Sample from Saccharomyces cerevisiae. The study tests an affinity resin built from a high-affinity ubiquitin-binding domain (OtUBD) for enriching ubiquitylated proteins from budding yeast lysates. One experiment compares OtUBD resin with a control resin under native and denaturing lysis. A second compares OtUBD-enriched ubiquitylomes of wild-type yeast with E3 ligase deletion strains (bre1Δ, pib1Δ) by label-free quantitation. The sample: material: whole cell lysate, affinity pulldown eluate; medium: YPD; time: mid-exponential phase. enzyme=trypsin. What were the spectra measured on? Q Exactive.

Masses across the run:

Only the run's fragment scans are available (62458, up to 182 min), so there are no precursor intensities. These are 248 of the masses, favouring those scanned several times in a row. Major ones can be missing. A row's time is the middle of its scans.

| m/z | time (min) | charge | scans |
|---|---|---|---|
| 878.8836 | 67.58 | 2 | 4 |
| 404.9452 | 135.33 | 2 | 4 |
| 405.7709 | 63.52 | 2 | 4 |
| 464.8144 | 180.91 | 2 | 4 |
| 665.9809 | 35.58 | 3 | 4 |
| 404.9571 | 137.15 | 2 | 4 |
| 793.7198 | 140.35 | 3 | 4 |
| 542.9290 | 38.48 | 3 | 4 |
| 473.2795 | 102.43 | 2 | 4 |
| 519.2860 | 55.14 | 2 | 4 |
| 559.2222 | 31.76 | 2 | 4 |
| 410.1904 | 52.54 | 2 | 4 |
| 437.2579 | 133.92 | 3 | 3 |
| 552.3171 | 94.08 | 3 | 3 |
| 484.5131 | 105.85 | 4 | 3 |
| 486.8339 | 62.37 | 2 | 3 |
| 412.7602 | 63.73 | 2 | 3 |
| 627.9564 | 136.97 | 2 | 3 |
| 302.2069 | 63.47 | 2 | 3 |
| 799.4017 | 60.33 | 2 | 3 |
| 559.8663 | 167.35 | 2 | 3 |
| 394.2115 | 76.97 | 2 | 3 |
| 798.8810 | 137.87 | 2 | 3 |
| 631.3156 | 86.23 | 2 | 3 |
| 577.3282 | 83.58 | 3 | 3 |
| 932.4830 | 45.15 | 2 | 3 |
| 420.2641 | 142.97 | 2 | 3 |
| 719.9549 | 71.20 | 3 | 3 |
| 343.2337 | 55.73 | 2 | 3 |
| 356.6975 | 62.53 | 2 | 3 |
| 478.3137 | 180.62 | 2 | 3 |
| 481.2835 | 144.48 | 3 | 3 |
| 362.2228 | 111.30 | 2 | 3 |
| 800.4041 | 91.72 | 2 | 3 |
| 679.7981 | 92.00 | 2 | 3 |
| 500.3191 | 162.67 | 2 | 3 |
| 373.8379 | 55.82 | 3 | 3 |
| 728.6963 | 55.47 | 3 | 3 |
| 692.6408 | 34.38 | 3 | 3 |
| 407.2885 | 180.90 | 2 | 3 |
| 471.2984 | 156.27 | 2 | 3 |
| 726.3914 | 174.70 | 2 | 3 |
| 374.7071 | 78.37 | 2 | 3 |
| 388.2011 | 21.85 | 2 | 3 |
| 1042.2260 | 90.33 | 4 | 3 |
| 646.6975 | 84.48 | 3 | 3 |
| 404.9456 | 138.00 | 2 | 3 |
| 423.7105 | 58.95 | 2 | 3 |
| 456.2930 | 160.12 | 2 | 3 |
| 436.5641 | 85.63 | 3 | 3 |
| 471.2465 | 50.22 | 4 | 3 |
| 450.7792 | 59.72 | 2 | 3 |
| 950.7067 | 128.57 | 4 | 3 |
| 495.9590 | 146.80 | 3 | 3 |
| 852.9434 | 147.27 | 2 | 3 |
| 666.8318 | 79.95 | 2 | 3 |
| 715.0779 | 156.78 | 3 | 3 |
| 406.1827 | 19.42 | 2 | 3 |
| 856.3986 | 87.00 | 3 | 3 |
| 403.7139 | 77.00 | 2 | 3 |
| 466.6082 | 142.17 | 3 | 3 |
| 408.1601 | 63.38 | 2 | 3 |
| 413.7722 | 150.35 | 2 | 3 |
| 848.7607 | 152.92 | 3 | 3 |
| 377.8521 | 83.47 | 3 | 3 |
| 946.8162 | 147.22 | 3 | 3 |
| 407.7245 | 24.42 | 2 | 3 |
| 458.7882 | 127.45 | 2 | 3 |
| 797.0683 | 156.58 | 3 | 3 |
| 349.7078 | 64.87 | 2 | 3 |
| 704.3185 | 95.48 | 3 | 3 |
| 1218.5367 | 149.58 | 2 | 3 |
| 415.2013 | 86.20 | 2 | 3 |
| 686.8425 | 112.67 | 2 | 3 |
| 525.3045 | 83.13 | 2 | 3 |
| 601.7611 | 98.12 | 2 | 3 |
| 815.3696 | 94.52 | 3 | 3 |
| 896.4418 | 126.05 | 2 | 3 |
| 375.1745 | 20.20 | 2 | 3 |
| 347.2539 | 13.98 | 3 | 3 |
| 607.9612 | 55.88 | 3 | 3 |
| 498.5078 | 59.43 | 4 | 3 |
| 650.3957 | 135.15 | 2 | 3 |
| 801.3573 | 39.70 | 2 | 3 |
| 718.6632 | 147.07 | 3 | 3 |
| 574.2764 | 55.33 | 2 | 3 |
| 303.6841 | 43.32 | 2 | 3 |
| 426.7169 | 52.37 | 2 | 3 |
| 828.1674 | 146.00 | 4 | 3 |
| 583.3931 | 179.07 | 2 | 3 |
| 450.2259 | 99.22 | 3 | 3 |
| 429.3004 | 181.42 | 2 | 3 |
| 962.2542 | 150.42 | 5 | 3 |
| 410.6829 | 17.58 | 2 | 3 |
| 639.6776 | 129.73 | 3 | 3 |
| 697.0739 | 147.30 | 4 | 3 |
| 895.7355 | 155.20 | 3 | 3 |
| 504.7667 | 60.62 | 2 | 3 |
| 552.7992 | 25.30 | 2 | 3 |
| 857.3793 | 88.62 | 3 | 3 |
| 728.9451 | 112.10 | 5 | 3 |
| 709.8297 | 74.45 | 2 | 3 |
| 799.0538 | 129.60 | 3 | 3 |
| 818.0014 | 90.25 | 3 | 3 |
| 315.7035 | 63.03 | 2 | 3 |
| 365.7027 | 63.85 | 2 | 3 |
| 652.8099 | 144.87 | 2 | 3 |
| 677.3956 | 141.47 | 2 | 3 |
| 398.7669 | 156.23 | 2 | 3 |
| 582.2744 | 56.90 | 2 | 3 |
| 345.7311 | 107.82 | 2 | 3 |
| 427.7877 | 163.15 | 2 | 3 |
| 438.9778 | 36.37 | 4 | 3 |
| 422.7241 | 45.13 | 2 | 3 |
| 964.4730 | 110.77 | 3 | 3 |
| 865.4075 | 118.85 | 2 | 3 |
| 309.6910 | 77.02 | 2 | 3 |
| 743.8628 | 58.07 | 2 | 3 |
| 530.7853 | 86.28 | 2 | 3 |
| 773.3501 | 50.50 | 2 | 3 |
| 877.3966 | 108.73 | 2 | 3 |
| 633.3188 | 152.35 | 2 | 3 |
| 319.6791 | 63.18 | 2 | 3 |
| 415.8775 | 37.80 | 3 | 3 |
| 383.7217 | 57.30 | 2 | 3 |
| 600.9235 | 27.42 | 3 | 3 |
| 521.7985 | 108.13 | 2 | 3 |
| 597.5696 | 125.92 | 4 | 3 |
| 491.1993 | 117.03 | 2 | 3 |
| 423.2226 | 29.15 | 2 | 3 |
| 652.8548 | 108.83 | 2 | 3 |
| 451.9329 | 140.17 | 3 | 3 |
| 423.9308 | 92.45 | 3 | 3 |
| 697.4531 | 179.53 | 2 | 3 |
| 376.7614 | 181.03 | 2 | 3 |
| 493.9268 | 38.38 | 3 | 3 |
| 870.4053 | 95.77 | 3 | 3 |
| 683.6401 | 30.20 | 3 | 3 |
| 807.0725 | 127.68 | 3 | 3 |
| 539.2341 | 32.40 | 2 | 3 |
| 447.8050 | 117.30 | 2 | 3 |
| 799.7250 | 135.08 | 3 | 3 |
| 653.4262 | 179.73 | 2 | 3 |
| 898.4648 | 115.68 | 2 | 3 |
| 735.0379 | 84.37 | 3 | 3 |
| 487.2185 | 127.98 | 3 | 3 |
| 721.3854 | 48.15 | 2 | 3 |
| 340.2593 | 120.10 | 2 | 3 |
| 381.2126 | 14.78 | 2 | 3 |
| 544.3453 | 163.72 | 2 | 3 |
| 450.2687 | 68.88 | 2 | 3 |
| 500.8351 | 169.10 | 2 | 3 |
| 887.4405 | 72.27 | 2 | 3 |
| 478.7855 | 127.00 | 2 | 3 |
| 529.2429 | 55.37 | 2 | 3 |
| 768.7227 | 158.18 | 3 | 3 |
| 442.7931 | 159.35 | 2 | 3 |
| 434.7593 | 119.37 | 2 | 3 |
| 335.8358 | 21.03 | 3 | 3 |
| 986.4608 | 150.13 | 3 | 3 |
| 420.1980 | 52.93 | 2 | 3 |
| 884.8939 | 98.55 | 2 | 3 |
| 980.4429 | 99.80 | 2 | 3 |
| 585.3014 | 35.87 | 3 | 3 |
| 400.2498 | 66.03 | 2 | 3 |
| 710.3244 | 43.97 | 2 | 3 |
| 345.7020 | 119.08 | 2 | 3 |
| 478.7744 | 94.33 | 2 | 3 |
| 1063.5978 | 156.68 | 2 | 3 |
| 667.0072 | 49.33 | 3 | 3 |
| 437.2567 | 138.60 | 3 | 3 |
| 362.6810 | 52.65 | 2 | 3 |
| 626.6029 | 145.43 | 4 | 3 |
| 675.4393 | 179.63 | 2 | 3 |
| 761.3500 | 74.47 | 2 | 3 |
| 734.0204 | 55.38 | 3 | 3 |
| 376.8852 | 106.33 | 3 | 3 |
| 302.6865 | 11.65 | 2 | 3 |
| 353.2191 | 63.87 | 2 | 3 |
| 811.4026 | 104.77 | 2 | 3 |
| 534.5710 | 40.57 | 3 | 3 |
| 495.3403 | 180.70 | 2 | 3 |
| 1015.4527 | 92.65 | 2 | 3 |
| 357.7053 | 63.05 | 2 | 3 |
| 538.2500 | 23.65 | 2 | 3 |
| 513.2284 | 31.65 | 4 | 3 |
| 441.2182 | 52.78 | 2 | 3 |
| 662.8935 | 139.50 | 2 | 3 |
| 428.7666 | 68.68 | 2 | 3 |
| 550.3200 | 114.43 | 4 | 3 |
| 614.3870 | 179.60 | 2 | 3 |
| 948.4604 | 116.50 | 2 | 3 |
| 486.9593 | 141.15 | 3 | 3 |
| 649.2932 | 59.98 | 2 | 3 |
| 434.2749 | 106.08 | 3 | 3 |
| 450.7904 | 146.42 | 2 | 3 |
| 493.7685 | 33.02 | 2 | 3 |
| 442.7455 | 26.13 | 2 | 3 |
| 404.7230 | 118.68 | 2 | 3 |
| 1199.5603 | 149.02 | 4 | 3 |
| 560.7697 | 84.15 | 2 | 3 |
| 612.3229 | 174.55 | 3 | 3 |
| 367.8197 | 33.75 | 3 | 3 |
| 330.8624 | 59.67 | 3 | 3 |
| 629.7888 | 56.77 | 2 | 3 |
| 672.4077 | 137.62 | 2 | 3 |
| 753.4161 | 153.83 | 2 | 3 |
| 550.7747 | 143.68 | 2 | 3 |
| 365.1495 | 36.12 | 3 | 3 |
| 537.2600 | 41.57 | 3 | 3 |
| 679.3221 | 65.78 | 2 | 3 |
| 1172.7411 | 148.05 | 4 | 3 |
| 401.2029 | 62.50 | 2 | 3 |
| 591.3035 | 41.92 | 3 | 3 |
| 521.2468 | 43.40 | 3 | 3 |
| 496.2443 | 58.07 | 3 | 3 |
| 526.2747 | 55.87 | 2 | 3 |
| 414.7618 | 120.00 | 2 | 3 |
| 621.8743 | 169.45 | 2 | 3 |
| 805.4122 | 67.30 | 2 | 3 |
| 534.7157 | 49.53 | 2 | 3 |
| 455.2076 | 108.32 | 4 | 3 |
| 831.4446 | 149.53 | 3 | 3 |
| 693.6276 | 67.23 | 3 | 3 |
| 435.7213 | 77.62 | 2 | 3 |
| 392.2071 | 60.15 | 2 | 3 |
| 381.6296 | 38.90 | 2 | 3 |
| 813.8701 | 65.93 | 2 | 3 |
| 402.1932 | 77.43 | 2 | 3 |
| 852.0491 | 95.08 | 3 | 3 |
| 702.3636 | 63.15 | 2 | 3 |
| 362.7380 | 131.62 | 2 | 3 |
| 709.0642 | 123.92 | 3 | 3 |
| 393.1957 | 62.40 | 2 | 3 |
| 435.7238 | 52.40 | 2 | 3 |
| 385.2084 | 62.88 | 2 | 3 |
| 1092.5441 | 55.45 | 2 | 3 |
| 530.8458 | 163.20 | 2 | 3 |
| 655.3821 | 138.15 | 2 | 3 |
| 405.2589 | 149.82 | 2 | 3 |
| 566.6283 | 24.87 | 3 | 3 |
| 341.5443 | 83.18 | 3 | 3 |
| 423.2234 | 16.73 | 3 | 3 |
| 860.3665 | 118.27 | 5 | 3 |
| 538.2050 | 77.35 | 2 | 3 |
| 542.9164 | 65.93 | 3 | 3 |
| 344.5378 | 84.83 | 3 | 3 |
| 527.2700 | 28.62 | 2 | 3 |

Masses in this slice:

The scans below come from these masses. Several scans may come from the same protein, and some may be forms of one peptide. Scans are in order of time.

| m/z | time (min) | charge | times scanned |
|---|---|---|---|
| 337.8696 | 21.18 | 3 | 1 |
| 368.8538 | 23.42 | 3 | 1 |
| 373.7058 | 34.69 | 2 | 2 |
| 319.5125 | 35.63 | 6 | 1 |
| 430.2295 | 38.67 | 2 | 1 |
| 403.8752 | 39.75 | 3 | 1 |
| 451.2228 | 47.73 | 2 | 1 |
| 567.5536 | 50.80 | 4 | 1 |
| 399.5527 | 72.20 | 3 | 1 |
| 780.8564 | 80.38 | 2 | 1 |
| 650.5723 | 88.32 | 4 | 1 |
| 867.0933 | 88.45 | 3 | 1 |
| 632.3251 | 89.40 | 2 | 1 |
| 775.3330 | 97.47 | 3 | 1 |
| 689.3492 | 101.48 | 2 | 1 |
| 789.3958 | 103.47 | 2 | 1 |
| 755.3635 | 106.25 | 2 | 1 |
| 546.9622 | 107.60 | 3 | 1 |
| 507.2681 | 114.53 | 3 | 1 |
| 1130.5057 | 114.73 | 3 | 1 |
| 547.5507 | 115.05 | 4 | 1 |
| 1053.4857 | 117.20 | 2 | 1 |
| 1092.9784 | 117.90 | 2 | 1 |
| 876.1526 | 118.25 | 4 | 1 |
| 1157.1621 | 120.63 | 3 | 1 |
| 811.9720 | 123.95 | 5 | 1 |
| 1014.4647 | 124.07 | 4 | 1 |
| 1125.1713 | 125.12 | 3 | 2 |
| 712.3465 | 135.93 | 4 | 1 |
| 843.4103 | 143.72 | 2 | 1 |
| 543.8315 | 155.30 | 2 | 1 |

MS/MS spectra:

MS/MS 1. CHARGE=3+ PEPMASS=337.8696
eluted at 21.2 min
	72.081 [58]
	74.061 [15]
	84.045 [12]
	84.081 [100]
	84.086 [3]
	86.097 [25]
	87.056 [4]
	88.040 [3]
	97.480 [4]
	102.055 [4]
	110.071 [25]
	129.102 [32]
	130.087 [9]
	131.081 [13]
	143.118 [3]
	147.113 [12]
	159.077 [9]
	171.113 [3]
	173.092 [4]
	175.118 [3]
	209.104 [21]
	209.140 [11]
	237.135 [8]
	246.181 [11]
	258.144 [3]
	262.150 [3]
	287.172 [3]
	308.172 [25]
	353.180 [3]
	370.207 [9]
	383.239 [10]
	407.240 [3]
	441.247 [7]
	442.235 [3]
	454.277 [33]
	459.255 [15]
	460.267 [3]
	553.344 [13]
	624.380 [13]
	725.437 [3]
Fragment ions:
147.113 → y1
74.061 → y1 2+
246.181 → y2
383.239 → y3
454.277 → y4
553.344 → y5
624.380 → y6
725.437 → y7
287.172 → b3
459.255 → b5
129.102 → y1-H2O
130.087 → y1-NH3
370.207 → b4-H2O
441.247 → b5-H2O
442.235 → b5-NH3
131.081 → internal-SA-CO
143.118 → internal-AV-CO
159.077 → internal-SA
171.113 → internal-AV
173.092 → internal-AT
209.104 → internal-AH
209.140 → internal-HV-CO
237.135 → internal-HV
308.172 → internal-VAH
407.240 → internal-VAHV
72.081 → imm V
84.081 → imm K-NH3
110.071 → imm H
Candidate sequences:
1. KSATAVAHVK: high
Protein: Small ribosomal subunit protein uS9A (RPS16A, P0CX51)

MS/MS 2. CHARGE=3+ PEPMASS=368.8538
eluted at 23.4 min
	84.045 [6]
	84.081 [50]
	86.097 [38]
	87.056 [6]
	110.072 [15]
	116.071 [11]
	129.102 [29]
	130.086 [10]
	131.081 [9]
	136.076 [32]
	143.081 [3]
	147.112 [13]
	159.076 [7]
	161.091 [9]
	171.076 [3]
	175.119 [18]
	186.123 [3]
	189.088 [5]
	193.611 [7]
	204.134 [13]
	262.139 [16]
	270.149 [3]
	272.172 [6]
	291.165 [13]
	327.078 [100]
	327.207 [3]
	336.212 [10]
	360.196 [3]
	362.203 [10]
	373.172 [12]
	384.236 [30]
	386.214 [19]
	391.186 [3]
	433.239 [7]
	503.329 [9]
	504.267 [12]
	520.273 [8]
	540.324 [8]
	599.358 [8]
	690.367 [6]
Fragment ions:
175.119 → y1
503.329 → y4
336.212 → y6 2+
327.207 → y6-H2O 2+
87.056 → a1
84.081 → imm K-NH3
Candidate sequences:
1. NM[+15.9949]GDPATVKR: fairly high
Protein: Nicotinate phosphoribosyltransferase (NPT1, P39683)

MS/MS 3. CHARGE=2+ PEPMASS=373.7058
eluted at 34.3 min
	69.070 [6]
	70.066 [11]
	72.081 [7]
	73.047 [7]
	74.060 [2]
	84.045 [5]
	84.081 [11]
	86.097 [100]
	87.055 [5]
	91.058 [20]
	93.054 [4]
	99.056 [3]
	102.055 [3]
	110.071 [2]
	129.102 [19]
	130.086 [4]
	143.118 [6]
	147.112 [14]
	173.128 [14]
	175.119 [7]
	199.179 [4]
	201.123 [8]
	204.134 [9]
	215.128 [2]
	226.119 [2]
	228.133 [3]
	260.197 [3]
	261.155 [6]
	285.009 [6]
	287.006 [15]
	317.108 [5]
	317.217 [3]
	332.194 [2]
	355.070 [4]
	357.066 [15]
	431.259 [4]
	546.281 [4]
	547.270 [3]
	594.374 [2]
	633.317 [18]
Fragment ions:
147.112 → y1
204.134 → y2
317.217 → y3
431.259 → y4
546.281 → y5
633.317 → y6
201.123 → b2
129.102 → y1-H2O
130.086 → y1-NH3
173.128 → a2
228.133 → internal-NL
317.108 → internal-SDN
84.081 → imm K-NH3
86.097 → imm L/I
87.055 → imm N
Candidate sequences:
1. ISDNLGK: high
Protein: Nicotinate phosphoribosyltransferase (NPT1, P39683)

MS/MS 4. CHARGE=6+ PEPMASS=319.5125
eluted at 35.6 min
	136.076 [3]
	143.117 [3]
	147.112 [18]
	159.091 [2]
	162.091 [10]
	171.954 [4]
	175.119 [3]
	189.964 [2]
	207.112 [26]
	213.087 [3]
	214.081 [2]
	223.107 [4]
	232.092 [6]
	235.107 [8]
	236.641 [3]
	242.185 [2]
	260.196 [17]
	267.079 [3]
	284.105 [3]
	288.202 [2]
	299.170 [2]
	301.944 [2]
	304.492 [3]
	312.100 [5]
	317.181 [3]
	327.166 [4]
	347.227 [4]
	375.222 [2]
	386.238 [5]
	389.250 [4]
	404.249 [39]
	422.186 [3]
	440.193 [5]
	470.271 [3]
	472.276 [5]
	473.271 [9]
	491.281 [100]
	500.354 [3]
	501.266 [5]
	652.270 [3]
Fragment ions: none
Candidate sequences: no confident match

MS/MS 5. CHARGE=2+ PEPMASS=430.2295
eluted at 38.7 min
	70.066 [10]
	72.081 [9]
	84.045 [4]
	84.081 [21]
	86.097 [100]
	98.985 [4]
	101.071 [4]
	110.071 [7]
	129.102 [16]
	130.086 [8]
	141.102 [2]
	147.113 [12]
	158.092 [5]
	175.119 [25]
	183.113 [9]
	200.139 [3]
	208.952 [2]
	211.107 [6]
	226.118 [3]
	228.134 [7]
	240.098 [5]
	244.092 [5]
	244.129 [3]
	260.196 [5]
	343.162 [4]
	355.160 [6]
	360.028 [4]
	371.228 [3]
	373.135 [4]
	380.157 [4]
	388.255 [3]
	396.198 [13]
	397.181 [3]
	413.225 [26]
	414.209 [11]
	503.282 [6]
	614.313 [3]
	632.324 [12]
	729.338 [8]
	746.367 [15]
Fragment ions:
147.113 → y1
260.196 → y2
388.255 → y3
503.282 → y4
632.324 → y5
746.367 → y6
228.134 → b2
129.102 → y1-H2O
130.086 → y1-NH3
371.228 → y3-NH3
614.313 → y5-H2O
729.338 → y6-NH3
211.107 → b2-NH3
200.139 → a2
244.092 → internal-NE
373.135 → internal-EDQ
84.045 → imm E-H2O
84.081 → imm K-NH3
86.097 → imm L/I
101.071 → imm Q
Candidate sequences:
1. LNEDQLK: fairly high
2. LNEDQIK: very low
Leucine and isoleucine cannot be told apart here.
Protein: Malate dehydrogenase, cytoplasmic (MDH2, P22133) (or a close relative)

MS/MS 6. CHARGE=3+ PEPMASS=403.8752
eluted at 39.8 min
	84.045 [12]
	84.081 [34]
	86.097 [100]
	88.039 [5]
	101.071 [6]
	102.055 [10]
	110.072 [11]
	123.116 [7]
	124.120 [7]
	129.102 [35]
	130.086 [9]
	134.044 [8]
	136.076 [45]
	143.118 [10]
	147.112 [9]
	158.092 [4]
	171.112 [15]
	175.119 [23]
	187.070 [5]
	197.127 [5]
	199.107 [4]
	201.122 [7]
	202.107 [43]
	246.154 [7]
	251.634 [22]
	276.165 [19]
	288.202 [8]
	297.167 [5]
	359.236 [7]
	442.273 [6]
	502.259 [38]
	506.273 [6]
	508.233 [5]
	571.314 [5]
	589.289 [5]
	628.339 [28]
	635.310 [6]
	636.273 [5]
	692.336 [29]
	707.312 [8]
Fragment ions:
175.119 → y1
276.165 → y2
502.259 → y4
251.634 → y4 2+
589.289 → y5
508.233 → b4
158.092 → y1-NH3
201.122 → internal-SL
84.045 → imm E-H2O
84.081 → imm K-NH3
86.097 → imm L/I
102.055 → imm E
136.076 → imm Y
Candidate sequences:
1. YKESLSPETR: high
Protein: Sterol O-acyltransferase 1 (ARE1, P25628)

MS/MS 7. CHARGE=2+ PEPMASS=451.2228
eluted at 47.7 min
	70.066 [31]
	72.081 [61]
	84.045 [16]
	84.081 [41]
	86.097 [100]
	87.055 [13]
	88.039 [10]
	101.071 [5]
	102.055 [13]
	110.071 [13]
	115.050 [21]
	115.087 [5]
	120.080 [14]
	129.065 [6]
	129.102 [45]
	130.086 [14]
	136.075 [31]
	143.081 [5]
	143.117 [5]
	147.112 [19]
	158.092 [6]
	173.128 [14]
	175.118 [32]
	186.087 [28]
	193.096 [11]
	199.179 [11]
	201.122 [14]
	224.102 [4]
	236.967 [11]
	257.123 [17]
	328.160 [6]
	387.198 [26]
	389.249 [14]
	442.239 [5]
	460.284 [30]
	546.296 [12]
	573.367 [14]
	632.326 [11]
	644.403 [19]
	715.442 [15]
Fragment ions:
175.118 → y1
389.249 → y3
460.284 → y4
632.326 → y6
158.092 → y1-NH3
387.198 → y8-NH3 2+
84.045 → a1
86.097 → imm L/I
88.039 → imm D
101.071 → imm Q
Candidate sequences:
1. [-17.0265]-QSAGDALTR: high
Protein: Sulfite reductase [NADPH] subunit beta (MET5, P47169)

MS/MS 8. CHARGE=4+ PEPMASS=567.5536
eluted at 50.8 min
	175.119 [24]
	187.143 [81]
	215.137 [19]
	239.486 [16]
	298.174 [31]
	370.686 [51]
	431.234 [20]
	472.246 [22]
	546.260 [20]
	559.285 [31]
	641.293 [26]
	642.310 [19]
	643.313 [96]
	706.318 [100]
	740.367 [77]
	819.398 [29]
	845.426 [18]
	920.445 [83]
Fragment ions: none
Candidate sequences: unidentified

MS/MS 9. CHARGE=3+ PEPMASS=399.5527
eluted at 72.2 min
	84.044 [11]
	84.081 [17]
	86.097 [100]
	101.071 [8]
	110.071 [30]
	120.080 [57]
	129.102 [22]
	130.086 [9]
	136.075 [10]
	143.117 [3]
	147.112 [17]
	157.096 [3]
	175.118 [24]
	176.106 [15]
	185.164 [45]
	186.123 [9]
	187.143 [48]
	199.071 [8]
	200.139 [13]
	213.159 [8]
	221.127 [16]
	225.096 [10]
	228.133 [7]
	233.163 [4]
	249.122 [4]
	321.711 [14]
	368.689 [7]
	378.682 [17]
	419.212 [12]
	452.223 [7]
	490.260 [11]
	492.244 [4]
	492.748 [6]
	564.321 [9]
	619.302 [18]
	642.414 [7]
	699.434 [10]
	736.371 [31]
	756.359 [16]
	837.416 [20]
Fragment ions:
175.118 → y1
564.321 → y4
736.371 → y6
368.689 → y6 2+
837.416 → y7
419.212 → y7 2+
492.748 → y8 2+
213.159 → b2
185.164 → a2
221.127 → internal-FT-CO
249.122 → internal-FT
84.081 → imm K-NH3
86.097 → imm L/I
120.080 → imm F
Candidate sequences:
1. VIFTGDNFKR: high
Protein: Pheromone alpha factor receptor (STE2, D6VTK4)

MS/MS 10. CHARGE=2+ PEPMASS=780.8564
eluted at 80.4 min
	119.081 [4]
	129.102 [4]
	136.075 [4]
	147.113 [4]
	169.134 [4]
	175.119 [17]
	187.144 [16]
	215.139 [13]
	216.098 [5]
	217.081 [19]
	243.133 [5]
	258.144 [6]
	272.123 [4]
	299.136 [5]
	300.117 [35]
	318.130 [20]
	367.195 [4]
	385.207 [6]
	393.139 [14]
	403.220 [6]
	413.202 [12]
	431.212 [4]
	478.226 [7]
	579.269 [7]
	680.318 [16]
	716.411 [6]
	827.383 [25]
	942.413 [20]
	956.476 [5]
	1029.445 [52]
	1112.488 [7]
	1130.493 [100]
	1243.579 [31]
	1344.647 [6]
Fragment ions:
175.119 → y1
478.226 → y4
579.269 → y5
680.318 → y6
827.383 → y7
942.413 → y8
1029.445 → y9
1130.493 → y10
1243.579 → y11
217.081 → b2
318.130 → b3
431.212 → b4
1112.488 → y10-H2O
300.117 → b3-H2O
413.202 → b4-H2O
403.220 → a4
187.144 → internal-TI-CO
215.139 → internal-TI
Candidate sequences:
1. TN[+0.9840]TITSDFTTSTDR: fairly high
Protein: Pheromone alpha factor receptor (STE2, D6VTK4)

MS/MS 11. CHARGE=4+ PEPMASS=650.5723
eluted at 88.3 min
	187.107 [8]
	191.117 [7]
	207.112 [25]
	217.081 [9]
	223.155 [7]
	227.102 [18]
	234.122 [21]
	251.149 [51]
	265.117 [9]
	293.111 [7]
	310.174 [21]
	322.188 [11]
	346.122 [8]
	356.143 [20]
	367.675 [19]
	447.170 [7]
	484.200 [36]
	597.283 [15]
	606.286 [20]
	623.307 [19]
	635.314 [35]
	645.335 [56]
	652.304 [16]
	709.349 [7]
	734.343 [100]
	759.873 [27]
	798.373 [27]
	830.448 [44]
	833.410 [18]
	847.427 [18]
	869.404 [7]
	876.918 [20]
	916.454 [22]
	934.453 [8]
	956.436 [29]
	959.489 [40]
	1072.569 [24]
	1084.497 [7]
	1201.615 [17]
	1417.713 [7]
Fragment ions:
310.174 → y2
645.335 → y5
830.448 → y7
959.489 → y8
1072.569 → y9
1201.615 → y10
709.349 → y12 2+
759.873 → y13 2+
833.410 → y14 2+
876.918 → y15 2+
251.149 → b2
606.286 → b5
734.343 → b6
367.675 → b6 2+
847.427 → b7
934.453 → b8
916.454 → b8-H2O
223.155 → a2
217.081 → internal-SE
227.102 → internal-PE
346.122 → internal-SEE
356.143 → internal-PEE
447.170 → internal-TSEE
484.200 → internal-PEEQ
597.283 → internal-PEEQI
Candidate sequences:
1. LHPEEQISFTSEEIEGKPTHYK: high
Protein: Nicotinate phosphoribosyltransferase (NPT1, P39683)

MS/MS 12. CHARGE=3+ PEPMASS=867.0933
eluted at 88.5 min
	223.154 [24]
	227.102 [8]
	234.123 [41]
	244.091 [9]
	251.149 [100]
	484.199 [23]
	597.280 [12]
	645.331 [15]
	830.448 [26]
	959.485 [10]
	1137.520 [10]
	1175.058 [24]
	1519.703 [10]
The same neutral mass as scan 11, at another charge and at about the same time. Shared peaks include that scan's b2, y5, y7 and y8.
Fragment ions:
645.331 → y5
830.448 → y7
959.485 → y8
1175.058 → y20 2+
251.149 → b2
223.154 → a2
227.102 → internal-PE
484.199 → internal-PEEQ
597.280 → internal-PEEQI
Candidate sequences:
1. LHPEEQISFTSEEIEGKPTHYK: low
Protein: Nicotinate phosphoribosyltransferase (NPT1, P39683), if the peptide is right

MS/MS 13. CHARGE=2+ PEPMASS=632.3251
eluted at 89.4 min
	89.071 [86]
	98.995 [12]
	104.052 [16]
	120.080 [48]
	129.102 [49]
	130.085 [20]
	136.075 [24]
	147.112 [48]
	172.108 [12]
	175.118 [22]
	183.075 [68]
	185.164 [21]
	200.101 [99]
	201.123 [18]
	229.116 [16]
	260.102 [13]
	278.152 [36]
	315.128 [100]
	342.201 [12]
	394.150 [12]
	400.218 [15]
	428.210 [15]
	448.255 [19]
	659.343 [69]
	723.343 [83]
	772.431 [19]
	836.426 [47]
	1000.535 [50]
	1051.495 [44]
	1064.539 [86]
Fragment ions:
147.112 → y1
278.152 → y2
448.255 → y4
723.343 → y6
836.426 → y7
1064.539 → y9
200.101 → b2
315.128 → b3
428.210 → b4
129.102 → y1-H2O
130.085 → y1-NH3
772.431 → y7-CH4SO
1000.535 → y9-CH4SO
183.075 → b2-NH3
172.108 → a2
400.218 → a4
201.123 → internal-DL-CO
229.116 → internal-DL
342.201 → internal-DLI
104.052 → imm M
Candidate sequences:
1. AQDLIM[+15.9949]QGIMK: high
Protein: Nicotinate phosphoribosyltransferase (NPT1, P39683)

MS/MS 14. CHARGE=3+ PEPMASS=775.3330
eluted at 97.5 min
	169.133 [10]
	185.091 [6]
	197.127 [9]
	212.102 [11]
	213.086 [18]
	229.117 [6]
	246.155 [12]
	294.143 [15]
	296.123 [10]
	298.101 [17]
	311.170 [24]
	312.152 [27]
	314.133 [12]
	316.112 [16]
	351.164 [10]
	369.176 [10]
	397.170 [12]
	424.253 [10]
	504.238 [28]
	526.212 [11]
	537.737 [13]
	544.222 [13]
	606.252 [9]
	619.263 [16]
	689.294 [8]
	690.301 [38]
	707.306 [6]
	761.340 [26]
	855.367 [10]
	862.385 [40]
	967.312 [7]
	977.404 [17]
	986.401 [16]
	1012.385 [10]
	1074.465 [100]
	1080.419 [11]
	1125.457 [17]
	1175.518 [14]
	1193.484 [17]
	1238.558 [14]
Fragment ions:
246.155 → y2
504.238 → y4
619.263 → y5
690.301 → y6
761.340 → y7
862.385 → y8
977.404 → y9
1074.465 → y10
537.737 → y10 2+
1175.518 → y11
316.112 → b3
544.222 → b5
855.367 → b8
986.401 → b9
298.101 → b3-H2O
397.170 → b4-H2O
526.212 → b5-H2O
169.133 → internal-PV-CO
185.091 → internal-PD-CO
197.127 → internal-PV
213.086 → internal-PD
229.117 → internal-EV
296.123 → internal-TPD-H2O
312.152 → internal-PVD
314.133 → internal-TPD
606.252 → internal-PVDMY
707.306 → internal-PVDMYT
Candidate sequences:
1. EGEVEPVDMYTPDTAADEEAR: high
Protein: Pheromone alpha factor receptor (STE2, D6VTK4)

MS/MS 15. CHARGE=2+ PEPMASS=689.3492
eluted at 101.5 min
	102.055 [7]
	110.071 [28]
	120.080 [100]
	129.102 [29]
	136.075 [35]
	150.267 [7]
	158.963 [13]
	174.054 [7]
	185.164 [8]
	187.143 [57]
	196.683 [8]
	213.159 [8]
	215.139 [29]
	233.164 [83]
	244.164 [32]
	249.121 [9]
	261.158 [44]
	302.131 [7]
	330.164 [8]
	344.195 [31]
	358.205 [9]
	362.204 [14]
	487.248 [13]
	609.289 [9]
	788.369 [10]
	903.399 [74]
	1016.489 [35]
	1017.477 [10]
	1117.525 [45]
Fragment ions:
244.164 → y2
358.205 → y3
487.248 → y4
788.369 → y7
903.399 → y8
1016.489 → y9
1117.525 → y10
261.158 → b2
362.204 → b3
129.102 → y1-H2O
344.195 → b3-H2O
233.164 → a2
187.143 → internal-LT-CO
215.139 → internal-LT
302.131 → internal-DVS
330.164 → internal-TID
102.055 → imm E
120.080 → imm F
Candidate sequences:
1. FLTIDVSDENPK: high
Protein: Inhibitory regulator protein BUD2/CLA2 (BUD2, P33314)

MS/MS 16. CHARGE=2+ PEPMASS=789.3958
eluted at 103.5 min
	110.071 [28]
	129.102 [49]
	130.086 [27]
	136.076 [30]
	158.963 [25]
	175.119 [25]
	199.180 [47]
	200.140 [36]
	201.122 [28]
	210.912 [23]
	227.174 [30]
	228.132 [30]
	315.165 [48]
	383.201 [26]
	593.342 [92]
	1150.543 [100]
Fragment ions:
383.201 → y3
593.342 → y5
1150.543 → y10
201.122 → b2
315.165 → b3
228.132 → y2-H2O
110.071 → imm H
Candidate sequences:
1. LSNLANDEQPLHNL: medium
Protein: Mitochondrial distribution and morphology protein 30 (MDM30, Q05930), if the peptide is right

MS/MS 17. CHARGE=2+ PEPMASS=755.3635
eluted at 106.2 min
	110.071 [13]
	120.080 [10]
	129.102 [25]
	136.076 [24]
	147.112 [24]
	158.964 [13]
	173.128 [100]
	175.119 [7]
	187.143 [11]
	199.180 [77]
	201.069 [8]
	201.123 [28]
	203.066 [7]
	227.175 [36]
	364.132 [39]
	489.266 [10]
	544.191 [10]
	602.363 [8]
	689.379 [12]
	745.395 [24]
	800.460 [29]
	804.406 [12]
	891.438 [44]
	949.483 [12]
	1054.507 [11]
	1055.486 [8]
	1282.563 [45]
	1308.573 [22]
Fragment ions: none
Candidate sequences: unidentified

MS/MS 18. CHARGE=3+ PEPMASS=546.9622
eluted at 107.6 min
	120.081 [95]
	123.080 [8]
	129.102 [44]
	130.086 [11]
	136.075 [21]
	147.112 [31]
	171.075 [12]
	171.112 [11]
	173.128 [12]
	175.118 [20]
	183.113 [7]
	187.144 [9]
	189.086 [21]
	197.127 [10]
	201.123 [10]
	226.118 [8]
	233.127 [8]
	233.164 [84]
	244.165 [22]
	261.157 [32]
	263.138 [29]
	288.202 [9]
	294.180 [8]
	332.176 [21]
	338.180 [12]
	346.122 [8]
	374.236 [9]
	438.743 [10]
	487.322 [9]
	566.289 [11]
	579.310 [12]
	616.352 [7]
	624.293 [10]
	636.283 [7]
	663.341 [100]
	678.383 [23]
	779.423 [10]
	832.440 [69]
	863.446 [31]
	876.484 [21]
Fragment ions:
175.118 → y1
338.180 → y2
566.289 → y4
663.341 → y5
332.176 → y5 2+
863.446 → b7
294.180 → b5-H2O 2+
136.075 → imm Y
Candidate sequences:
1. KVYTLEEIPVEYR: fairly high
Protein: Pre-rRNA-processing protein FHL1 (FHL1, P39521)

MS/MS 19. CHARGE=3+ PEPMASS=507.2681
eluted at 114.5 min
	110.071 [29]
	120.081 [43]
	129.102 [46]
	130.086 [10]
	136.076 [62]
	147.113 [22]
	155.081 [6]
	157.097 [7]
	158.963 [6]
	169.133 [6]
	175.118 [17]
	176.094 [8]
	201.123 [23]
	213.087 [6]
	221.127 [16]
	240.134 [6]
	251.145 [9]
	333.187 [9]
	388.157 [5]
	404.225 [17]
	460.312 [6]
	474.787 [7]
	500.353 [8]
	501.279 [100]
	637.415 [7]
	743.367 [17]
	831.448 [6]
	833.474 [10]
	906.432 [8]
Fragment ions:
175.118 → y1
333.187 → y3
404.225 → y4
501.279 → y5
251.145 → y5 2+
388.157 → b3
743.367 → b6
906.432 → b7
201.123 → internal-SL
240.134 → internal-PAA
110.071 → imm H
136.076 → imm Y
Candidate sequences:
1. YHSLIEYLPAASR: high
Protein: Ribosomal lysine N-methyltransferase 2 (RKM2, Q03942)

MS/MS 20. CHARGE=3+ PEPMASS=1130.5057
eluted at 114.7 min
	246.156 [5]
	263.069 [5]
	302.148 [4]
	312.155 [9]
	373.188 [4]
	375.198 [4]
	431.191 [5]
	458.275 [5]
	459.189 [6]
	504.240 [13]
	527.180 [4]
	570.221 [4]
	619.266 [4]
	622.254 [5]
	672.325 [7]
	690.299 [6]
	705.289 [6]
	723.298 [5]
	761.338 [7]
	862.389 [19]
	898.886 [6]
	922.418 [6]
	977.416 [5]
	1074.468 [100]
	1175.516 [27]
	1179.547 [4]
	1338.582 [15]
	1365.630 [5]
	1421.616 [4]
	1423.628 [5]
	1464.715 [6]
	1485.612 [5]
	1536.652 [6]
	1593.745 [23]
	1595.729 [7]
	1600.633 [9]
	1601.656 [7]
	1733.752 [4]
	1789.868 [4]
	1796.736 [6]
Compared with scan 14, the neutral mass is about 1065.52 Da heavier. Shared peaks include scan 14's y4, y5, y6, y7, y8, y9, y10 and y11.
Fragment ions:
246.156 → y2
375.198 → y3
504.240 → y4
619.266 → y5
690.299 → y6
761.338 → y7
862.389 → y8
977.416 → y9
1074.468 → y10
1175.516 → y11
1338.582 → y12
1485.612 → y13
1600.633 → y14
898.886 → y16 2+
672.325 → b7
922.418 → b9
1365.630 → b13
1464.715 → b14
1593.745 → b15
1789.868 → b17
1421.616 → y13-CH4SO
1536.652 → y14-CH4SO
263.069 → internal-DM[+15.9949]
302.148 → internal-GPF
312.155 → internal-PVD
373.188 → internal-GPFA
431.191 → internal-PFAD
459.189 → internal-PVDM[+15.9949]
527.180 → internal-DM[+15.9949]YT
622.254 → internal-PVDM[+15.9949]Y
723.298 → internal-PVDM[+15.9949]YT
Candidate sequences:
1. IGPFADASYKEGEVEPVDM[+15.9949]YTPDTAADEEAR: high
Protein: Pheromone alpha factor receptor (STE2, D6VTK4)

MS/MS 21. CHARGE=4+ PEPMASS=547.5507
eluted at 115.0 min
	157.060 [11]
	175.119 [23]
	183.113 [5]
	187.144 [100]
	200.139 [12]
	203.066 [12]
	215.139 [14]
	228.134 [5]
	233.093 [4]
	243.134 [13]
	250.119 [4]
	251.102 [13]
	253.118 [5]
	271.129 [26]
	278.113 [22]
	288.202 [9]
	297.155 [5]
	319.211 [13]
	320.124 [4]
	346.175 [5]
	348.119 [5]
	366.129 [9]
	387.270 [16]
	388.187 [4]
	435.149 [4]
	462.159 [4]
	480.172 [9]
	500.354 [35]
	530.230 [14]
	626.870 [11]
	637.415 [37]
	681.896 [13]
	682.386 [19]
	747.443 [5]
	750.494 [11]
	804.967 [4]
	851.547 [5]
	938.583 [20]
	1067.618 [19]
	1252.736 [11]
Fragment ions: none
Candidate sequences: no reliable match

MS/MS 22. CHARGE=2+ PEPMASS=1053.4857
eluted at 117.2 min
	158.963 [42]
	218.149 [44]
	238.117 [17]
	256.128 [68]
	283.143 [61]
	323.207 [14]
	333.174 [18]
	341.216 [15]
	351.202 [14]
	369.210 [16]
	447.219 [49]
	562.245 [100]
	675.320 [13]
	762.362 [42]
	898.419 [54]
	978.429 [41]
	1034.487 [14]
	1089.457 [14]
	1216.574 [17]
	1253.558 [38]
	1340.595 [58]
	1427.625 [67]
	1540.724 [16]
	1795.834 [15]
Fragment ions:
218.149 → y2
333.174 → y3
447.219 → y4
562.245 → y5
762.362 → y7
978.429 → y9
1253.558 → y11
1340.595 → y12
1427.625 → y13
1540.724 → y14
1795.834 → y17
898.419 → y17 2+
1089.457 → y10-NH3
283.143 → a2
238.117 → internal-PGT-H2O
256.128 → internal-PGT
369.210 → internal-PGTL
Candidate sequences:
1. FYPGTLSSFQTDSIN[+0.9840]NDAK: fairly high
2. FYPGTLSSFQTDSINN[+0.9840]DAK: very low
The peaks do not settle the modification site.
Protein: Pheromone alpha factor receptor (STE2, D6VTK4)

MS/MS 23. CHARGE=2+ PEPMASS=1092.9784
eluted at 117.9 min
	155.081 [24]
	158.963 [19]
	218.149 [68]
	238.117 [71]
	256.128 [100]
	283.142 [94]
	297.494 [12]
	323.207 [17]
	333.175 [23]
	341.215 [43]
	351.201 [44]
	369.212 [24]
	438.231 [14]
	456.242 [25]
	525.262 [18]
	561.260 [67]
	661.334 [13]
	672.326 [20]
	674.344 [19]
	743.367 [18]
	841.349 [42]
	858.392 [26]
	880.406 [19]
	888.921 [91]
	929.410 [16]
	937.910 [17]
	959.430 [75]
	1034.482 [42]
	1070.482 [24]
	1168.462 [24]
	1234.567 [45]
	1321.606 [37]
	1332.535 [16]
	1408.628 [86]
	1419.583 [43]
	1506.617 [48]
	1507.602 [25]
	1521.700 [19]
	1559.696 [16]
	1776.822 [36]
Compared with scan 22, the neutral mass is about 78.99 Da heavier. Shared peaks include scan 22's y2 and y3. Moved by the same mass, divided by the ion's charge: that scan's y7 to 841.349, y11 to 1332.535, y12 to 1419.583, y13 to 1506.617, y17 2+ to 937.910.
Fragment ions:
218.149 → y2
333.175 → y3
561.260 → y5
674.344 → y6
841.349 → y7
1332.535 → y11
1419.583 → y12
1506.617 → y13
937.910 → y17 2+
743.367 → y7-H3PO4
858.392 → y8-H3PO4
959.430 → y9-H3PO4
1234.567 → y11-H3PO4
1321.606 → y12-H3PO4
1408.628 → y13-H3PO4
1521.700 → y14-H3PO4
1776.822 → y17-H3PO4
888.921 → y17-H3PO4 2+
661.334 → b6-H2O
283.142 → a2
155.081 → internal-PG
238.117 → internal-PGT-H2O
256.128 → internal-PGT
369.212 → internal-PGTL
456.242 → internal-PGTLS
Candidate sequences:
1. FYPGTLSSFQTDS[+79.9663]INNDAK: high
Protein: Pheromone alpha factor receptor (STE2, D6VTK4)

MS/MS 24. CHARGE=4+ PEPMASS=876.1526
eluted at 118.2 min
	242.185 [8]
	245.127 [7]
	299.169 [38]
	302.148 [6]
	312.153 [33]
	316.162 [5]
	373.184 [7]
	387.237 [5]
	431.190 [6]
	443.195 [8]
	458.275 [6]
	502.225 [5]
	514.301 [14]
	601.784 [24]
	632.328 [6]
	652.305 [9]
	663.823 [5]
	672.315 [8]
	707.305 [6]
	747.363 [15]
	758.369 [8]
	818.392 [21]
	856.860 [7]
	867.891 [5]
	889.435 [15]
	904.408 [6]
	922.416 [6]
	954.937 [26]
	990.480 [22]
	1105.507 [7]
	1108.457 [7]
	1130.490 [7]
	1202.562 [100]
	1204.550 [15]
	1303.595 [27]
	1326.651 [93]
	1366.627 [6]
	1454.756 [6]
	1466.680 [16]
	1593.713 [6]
Compared with scan 20, this peptide measures about 112.09 Da heavier. Recurring here: that scan's b9 and b15. Moved by the same mass, divided by the ion's charge: scan 20's y16 2+ to 954.937 (y17 2+ here).
Fragment ions:
632.328 → y5
747.363 → y6
818.392 → y7
889.435 → y8
990.480 → y9
1105.507 → y10
1202.562 → y11
601.784 → y11 2+
1303.595 → y12
652.305 → y12 2+
1466.680 → y13
856.860 → y15 2+
954.937 → y17 2+
922.416 → b9
1593.713 → b15
904.408 → b9-H2O
245.127 → internal-PF
302.148 → internal-GPF
312.153 → internal-PVD
316.162 → internal-PFA
373.184 → internal-GPFA
431.190 → internal-PFAD
443.195 → internal-PVDM
502.225 → internal-PFADA
707.305 → internal-PVDMYT
Candidate sequences:
1. IGPFADASYKEGEVEPVDMYTPDTAADEEARK: fairly high
Protein: Pheromone alpha factor receptor (STE2, D6VTK4)

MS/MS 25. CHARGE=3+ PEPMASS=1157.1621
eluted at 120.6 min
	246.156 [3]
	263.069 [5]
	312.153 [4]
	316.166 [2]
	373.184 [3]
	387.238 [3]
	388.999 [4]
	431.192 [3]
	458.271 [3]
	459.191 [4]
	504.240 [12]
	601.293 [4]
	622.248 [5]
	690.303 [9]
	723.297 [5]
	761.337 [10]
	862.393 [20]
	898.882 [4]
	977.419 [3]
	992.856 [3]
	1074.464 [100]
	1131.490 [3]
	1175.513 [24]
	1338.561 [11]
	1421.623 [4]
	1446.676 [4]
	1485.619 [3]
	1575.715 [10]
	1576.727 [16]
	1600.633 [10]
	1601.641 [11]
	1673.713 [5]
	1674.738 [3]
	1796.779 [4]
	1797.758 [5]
Relative to scan 20, this peptide measures about 79.97 Da heavier. Shared peaks include that scan's y8, y9, y10, y11, y12, y13, y14 and y16 2+. Moved by the same mass: that scan's b15 to 1673.713.
Fragment ions:
246.156 → y2
504.240 → y4
690.303 → y6
761.337 → y7
862.393 → y8
977.419 → y9
1074.464 → y10
1175.513 → y11
1338.561 → y12
1485.619 → y13
1600.633 → y14
1796.779 → y16
898.882 → y16 2+
1601.641 → y28 2+
601.293 → b6
723.297 → b13 2+
1673.713 → b15
1446.676 → b14-H3PO4
1575.715 → b15-H3PO4
263.069 → internal-DM[+15.9949]
312.153 → internal-PVD
316.166 → internal-PFA
373.184 → internal-GPFA
431.192 → internal-PFAD
459.191 → internal-PVDM[+15.9949]
622.248 → internal-PVDM[+15.9949]Y
1576.727 → b15-H3PO4 13C
Candidate sequences:
1. IGPFADAS[+79.9663]YKEGEVEPVDM[+15.9949]YTPDTAADEEAR: fairly high
Protein: Pheromone alpha factor receptor (STE2, D6VTK4)

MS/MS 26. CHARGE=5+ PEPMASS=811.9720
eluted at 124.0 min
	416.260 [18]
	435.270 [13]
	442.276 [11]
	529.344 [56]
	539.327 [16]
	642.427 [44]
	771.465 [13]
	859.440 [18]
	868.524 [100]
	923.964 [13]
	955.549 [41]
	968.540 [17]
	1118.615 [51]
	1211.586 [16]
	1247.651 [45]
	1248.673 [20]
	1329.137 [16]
Fragment ions:
416.260 → y3
529.344 → y4
642.427 → y5
771.465 → y6
868.524 → y7
955.549 → y8
1118.615 → y9
1247.651 → y10
1211.586 → y19 2+
Candidate sequences:
1. LVDDDENNPSHYPHPYEYEIDHQEYSPEILQIR isolated at M+1: low
2. LVDDDEN[+0.9840]NPSHYPHPYEYEIDHQEYSPEILQIR: very low
3. LVDDDENN[+0.9840]PSHYPHPYEYEIDHQEYSPEILQIR: very low
The extra dalton could be deamidation or an isotope peak.
Protein: Exosome complex exonuclease RRP6 (RRP6, Q12149)

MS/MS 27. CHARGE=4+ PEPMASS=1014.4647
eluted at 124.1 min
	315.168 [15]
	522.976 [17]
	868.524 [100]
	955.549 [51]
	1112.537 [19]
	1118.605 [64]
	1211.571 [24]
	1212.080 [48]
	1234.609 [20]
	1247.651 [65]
Fragment ions:
868.524 → y7
955.549 → y8
1118.605 → y9
1247.651 → y10
1211.571 → y19 2+
1212.080 → y19 2+ 13C
Candidate sequences:
1. LVDDDENNPSHYPHPYEYEIDHQEYSPEILQIR: low
Protein: Exosome complex exonuclease RRP6 (RRP6, Q12149), if the peptide is right

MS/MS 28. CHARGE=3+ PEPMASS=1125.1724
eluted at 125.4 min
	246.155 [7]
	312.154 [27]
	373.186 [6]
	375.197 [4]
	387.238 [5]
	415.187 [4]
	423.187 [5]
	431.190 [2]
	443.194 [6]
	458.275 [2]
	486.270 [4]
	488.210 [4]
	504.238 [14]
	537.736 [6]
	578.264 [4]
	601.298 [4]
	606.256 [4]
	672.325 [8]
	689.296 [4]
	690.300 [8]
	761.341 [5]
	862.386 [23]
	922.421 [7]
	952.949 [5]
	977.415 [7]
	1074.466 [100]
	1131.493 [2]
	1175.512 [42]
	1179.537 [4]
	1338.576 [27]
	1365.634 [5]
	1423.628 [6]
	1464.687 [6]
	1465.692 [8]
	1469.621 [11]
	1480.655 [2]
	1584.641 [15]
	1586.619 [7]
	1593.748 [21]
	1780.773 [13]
Against scan 20, this peptide measures about 16.00 Da lighter. The peaks in common include scan 20's y4, y6, y7, y8, y9, y10, y11 and y12. Shifted by that mass: scan 20's y13 to 1469.621, y14 to 1584.641.
Fragment ions:
246.155 → y2
375.197 → y3
504.238 → y4
690.300 → y6
761.341 → y7
862.386 → y8
977.415 → y9
1074.466 → y10
537.736 → y10 2+
1175.512 → y11
1338.576 → y12
1469.621 → y13
1584.641 → y14
1780.773 → y16
486.270 → b5
601.298 → b6
672.325 → b7
922.421 → b9
1365.634 → b13
1464.687 → b14
1593.748 → b15
952.949 → b18 2+
423.187 → y8-NH3 2+
458.275 → a5
312.154 → internal-PVD
373.186 → internal-GPFA
431.190 → internal-PFAD
443.194 → internal-PVDM
606.256 → internal-PVDMY
1465.692 → b14 13C
Candidate sequences:
1. IGPFADASYKEGEVEPVDMYTPDTAADEEAR: high
Protein: Pheromone alpha factor receptor (STE2, D6VTK4)

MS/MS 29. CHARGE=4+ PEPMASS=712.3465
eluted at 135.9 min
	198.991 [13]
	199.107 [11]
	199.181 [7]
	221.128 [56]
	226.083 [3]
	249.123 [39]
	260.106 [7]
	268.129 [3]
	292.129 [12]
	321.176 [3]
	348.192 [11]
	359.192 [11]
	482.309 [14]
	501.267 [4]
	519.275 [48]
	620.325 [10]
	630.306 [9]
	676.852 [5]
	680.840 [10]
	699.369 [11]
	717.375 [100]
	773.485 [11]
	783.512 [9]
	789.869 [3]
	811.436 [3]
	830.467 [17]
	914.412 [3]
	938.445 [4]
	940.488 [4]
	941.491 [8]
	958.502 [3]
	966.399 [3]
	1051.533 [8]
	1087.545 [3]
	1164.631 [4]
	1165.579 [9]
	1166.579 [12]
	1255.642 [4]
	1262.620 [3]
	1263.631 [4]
Fragment ions:
321.176 → y3
519.275 → y5
620.325 → y6
717.375 → y7
359.192 → y7 2+
830.467 → y8
249.123 → b2
348.192 → b3
966.399 → b9
789.869 → b14 2+
501.267 → y5-H2O
699.369 → y7-H2O
941.491 → y9-NH3
221.128 → a2
199.107 → internal-PT
292.129 → internal-YQ
Candidate sequences:
1. TFVSETADDIEKNQFYQLPTPTSSK: fairly high
Protein: Pheromone alpha factor receptor (STE2, D6VTK4)

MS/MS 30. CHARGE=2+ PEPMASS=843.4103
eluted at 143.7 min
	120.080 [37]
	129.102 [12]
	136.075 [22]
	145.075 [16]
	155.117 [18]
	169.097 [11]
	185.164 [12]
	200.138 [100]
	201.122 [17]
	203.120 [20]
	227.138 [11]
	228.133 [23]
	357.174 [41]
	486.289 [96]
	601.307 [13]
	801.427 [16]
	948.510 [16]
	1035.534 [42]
Fragment ions:
486.289 → y4
601.307 → y5
801.427 → y7
948.510 → y8
1035.534 → y9
228.133 → b2
357.174 → b3
129.102 → y1-H2O
200.138 → a2
201.122 → internal-LS
120.080 → imm F
Candidate sequences:
1. NIEFM[+15.9949]SFLSDPIEK: high
Protein: 3',5'-cyclic-nucleotide phosphodiesterase 2 (PDE2, P06776)

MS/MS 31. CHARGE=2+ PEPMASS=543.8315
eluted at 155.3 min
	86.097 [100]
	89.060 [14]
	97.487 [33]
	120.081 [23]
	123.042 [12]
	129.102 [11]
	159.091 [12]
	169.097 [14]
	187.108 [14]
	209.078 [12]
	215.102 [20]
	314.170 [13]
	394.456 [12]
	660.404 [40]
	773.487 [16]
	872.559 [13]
Fragment ions:
660.404 → y5
773.487 → y6
872.559 → y7
215.102 → b2
314.170 → b3
129.102 → y1-H2O
187.108 → a2
86.097 → imm L/I
159.091 → imm W
Candidate sequences:
1. VDVLLTWLK: fairly high
Protein: Ribosomal lysine N-methyltransferase 2 (RKM2, Q03942)

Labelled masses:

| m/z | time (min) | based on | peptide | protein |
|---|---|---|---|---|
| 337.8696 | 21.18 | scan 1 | KSATAVAHVK | RPS16A |
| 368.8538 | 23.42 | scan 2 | NM[+15.9949]GDPATVKR | NPT1 |
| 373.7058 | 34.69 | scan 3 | ISDNLGK | NPT1 |
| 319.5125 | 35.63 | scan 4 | unassigned | - |
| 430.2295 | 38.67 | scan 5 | LNEDQLK | MDH2 (or a close relative) |
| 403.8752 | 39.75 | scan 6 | YKESLSPETR | ARE1 |
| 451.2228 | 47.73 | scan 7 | [-17.0265]-QSAGDALTR | MET5 |
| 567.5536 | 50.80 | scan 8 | unassigned | - |
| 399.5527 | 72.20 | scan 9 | VIFTGDNFKR | STE2 |
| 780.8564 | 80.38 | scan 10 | TN[+0.9840]TITSDFTTSTDR | STE2 |
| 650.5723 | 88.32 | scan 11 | LHPEEQISFTSEEIEGKPTHYK | NPT1 |
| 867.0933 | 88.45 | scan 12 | LHPEEQISFTSEEIEGKPTHYK (uncertain) | NPT1, if the peptide is right |
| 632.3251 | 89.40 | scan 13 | AQDLIM[+15.9949]QGIMK | NPT1 |
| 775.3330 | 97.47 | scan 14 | EGEVEPVDMYTPDTAADEEAR | STE2 |
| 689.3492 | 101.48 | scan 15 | FLTIDVSDENPK | BUD2 |
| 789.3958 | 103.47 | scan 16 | LSNLANDEQPLHNL (uncertain) | MDM30, if the peptide is right |
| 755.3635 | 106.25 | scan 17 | unassigned | - |
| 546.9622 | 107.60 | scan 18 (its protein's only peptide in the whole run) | KVYTLEEIPVEYR | FHL1 (rests on one peptide) |
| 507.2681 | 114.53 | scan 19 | YHSLIEYLPAASR | RKM2 |
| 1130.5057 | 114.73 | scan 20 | IGPFADASYKEGEVEPVDM[+15.9949]YTPDTAADEEAR | STE2 |
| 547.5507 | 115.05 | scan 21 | unassigned | - |
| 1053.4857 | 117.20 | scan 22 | FYPGTLSSFQTDSIN[+0.9840]NDAK (site uncertain) | STE2 |
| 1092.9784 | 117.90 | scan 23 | FYPGTLSSFQTDS[+79.9663]INNDAK | STE2 |
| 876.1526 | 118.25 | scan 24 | IGPFADASYKEGEVEPVDMYTPDTAADEEARK | STE2 |
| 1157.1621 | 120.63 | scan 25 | IGPFADAS[+79.9663]YKEGEVEPVDM[+15.9949]YTPDTAADEEAR | STE2 |
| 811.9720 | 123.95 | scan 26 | LVDDDENNPSHYPHPYEYEIDHQEYSPEILQIR isolated at M+1 (uncertain) | RRP6 |
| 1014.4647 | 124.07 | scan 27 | LVDDDENNPSHYPHPYEYEIDHQEYSPEILQIR (uncertain) | RRP6, if the peptide is right |
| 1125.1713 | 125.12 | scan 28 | IGPFADASYKEGEVEPVDMYTPDTAADEEAR | STE2 |
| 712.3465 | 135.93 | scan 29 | TFVSETADDIEKNQFYQLPTPTSSK | STE2 |
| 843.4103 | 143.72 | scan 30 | NIEFM[+15.9949]SFLSDPIEK | PDE2 |
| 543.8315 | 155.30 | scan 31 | VDVLLTWLK | RKM2 |

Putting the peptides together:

- Scans 2, 3, 11 and 13: 4 peptides of Nicotinate phosphoribosyltransferase (NPT1, P39683). These scans cover residues 95-116, 187-197 and 391-407 of its 429 residues. Scan 12 may belong here too.
- Scans 9, 10, 14, 20, 22, 23, 24, 25, 28 and 29: 7 peptides of Pheromone alpha factor receptor (STE2, D6VTK4). These scans cover residues 152-161, 305-337, 363-387 and 391-422 of its 431 residues.
- Scans 19 and 31: 2 peptides of Ribosomal lysine N-methyltransferase 2 (RKM2, Q03942). These scans cover residues 5-13 and 176-188 of its 479 residues.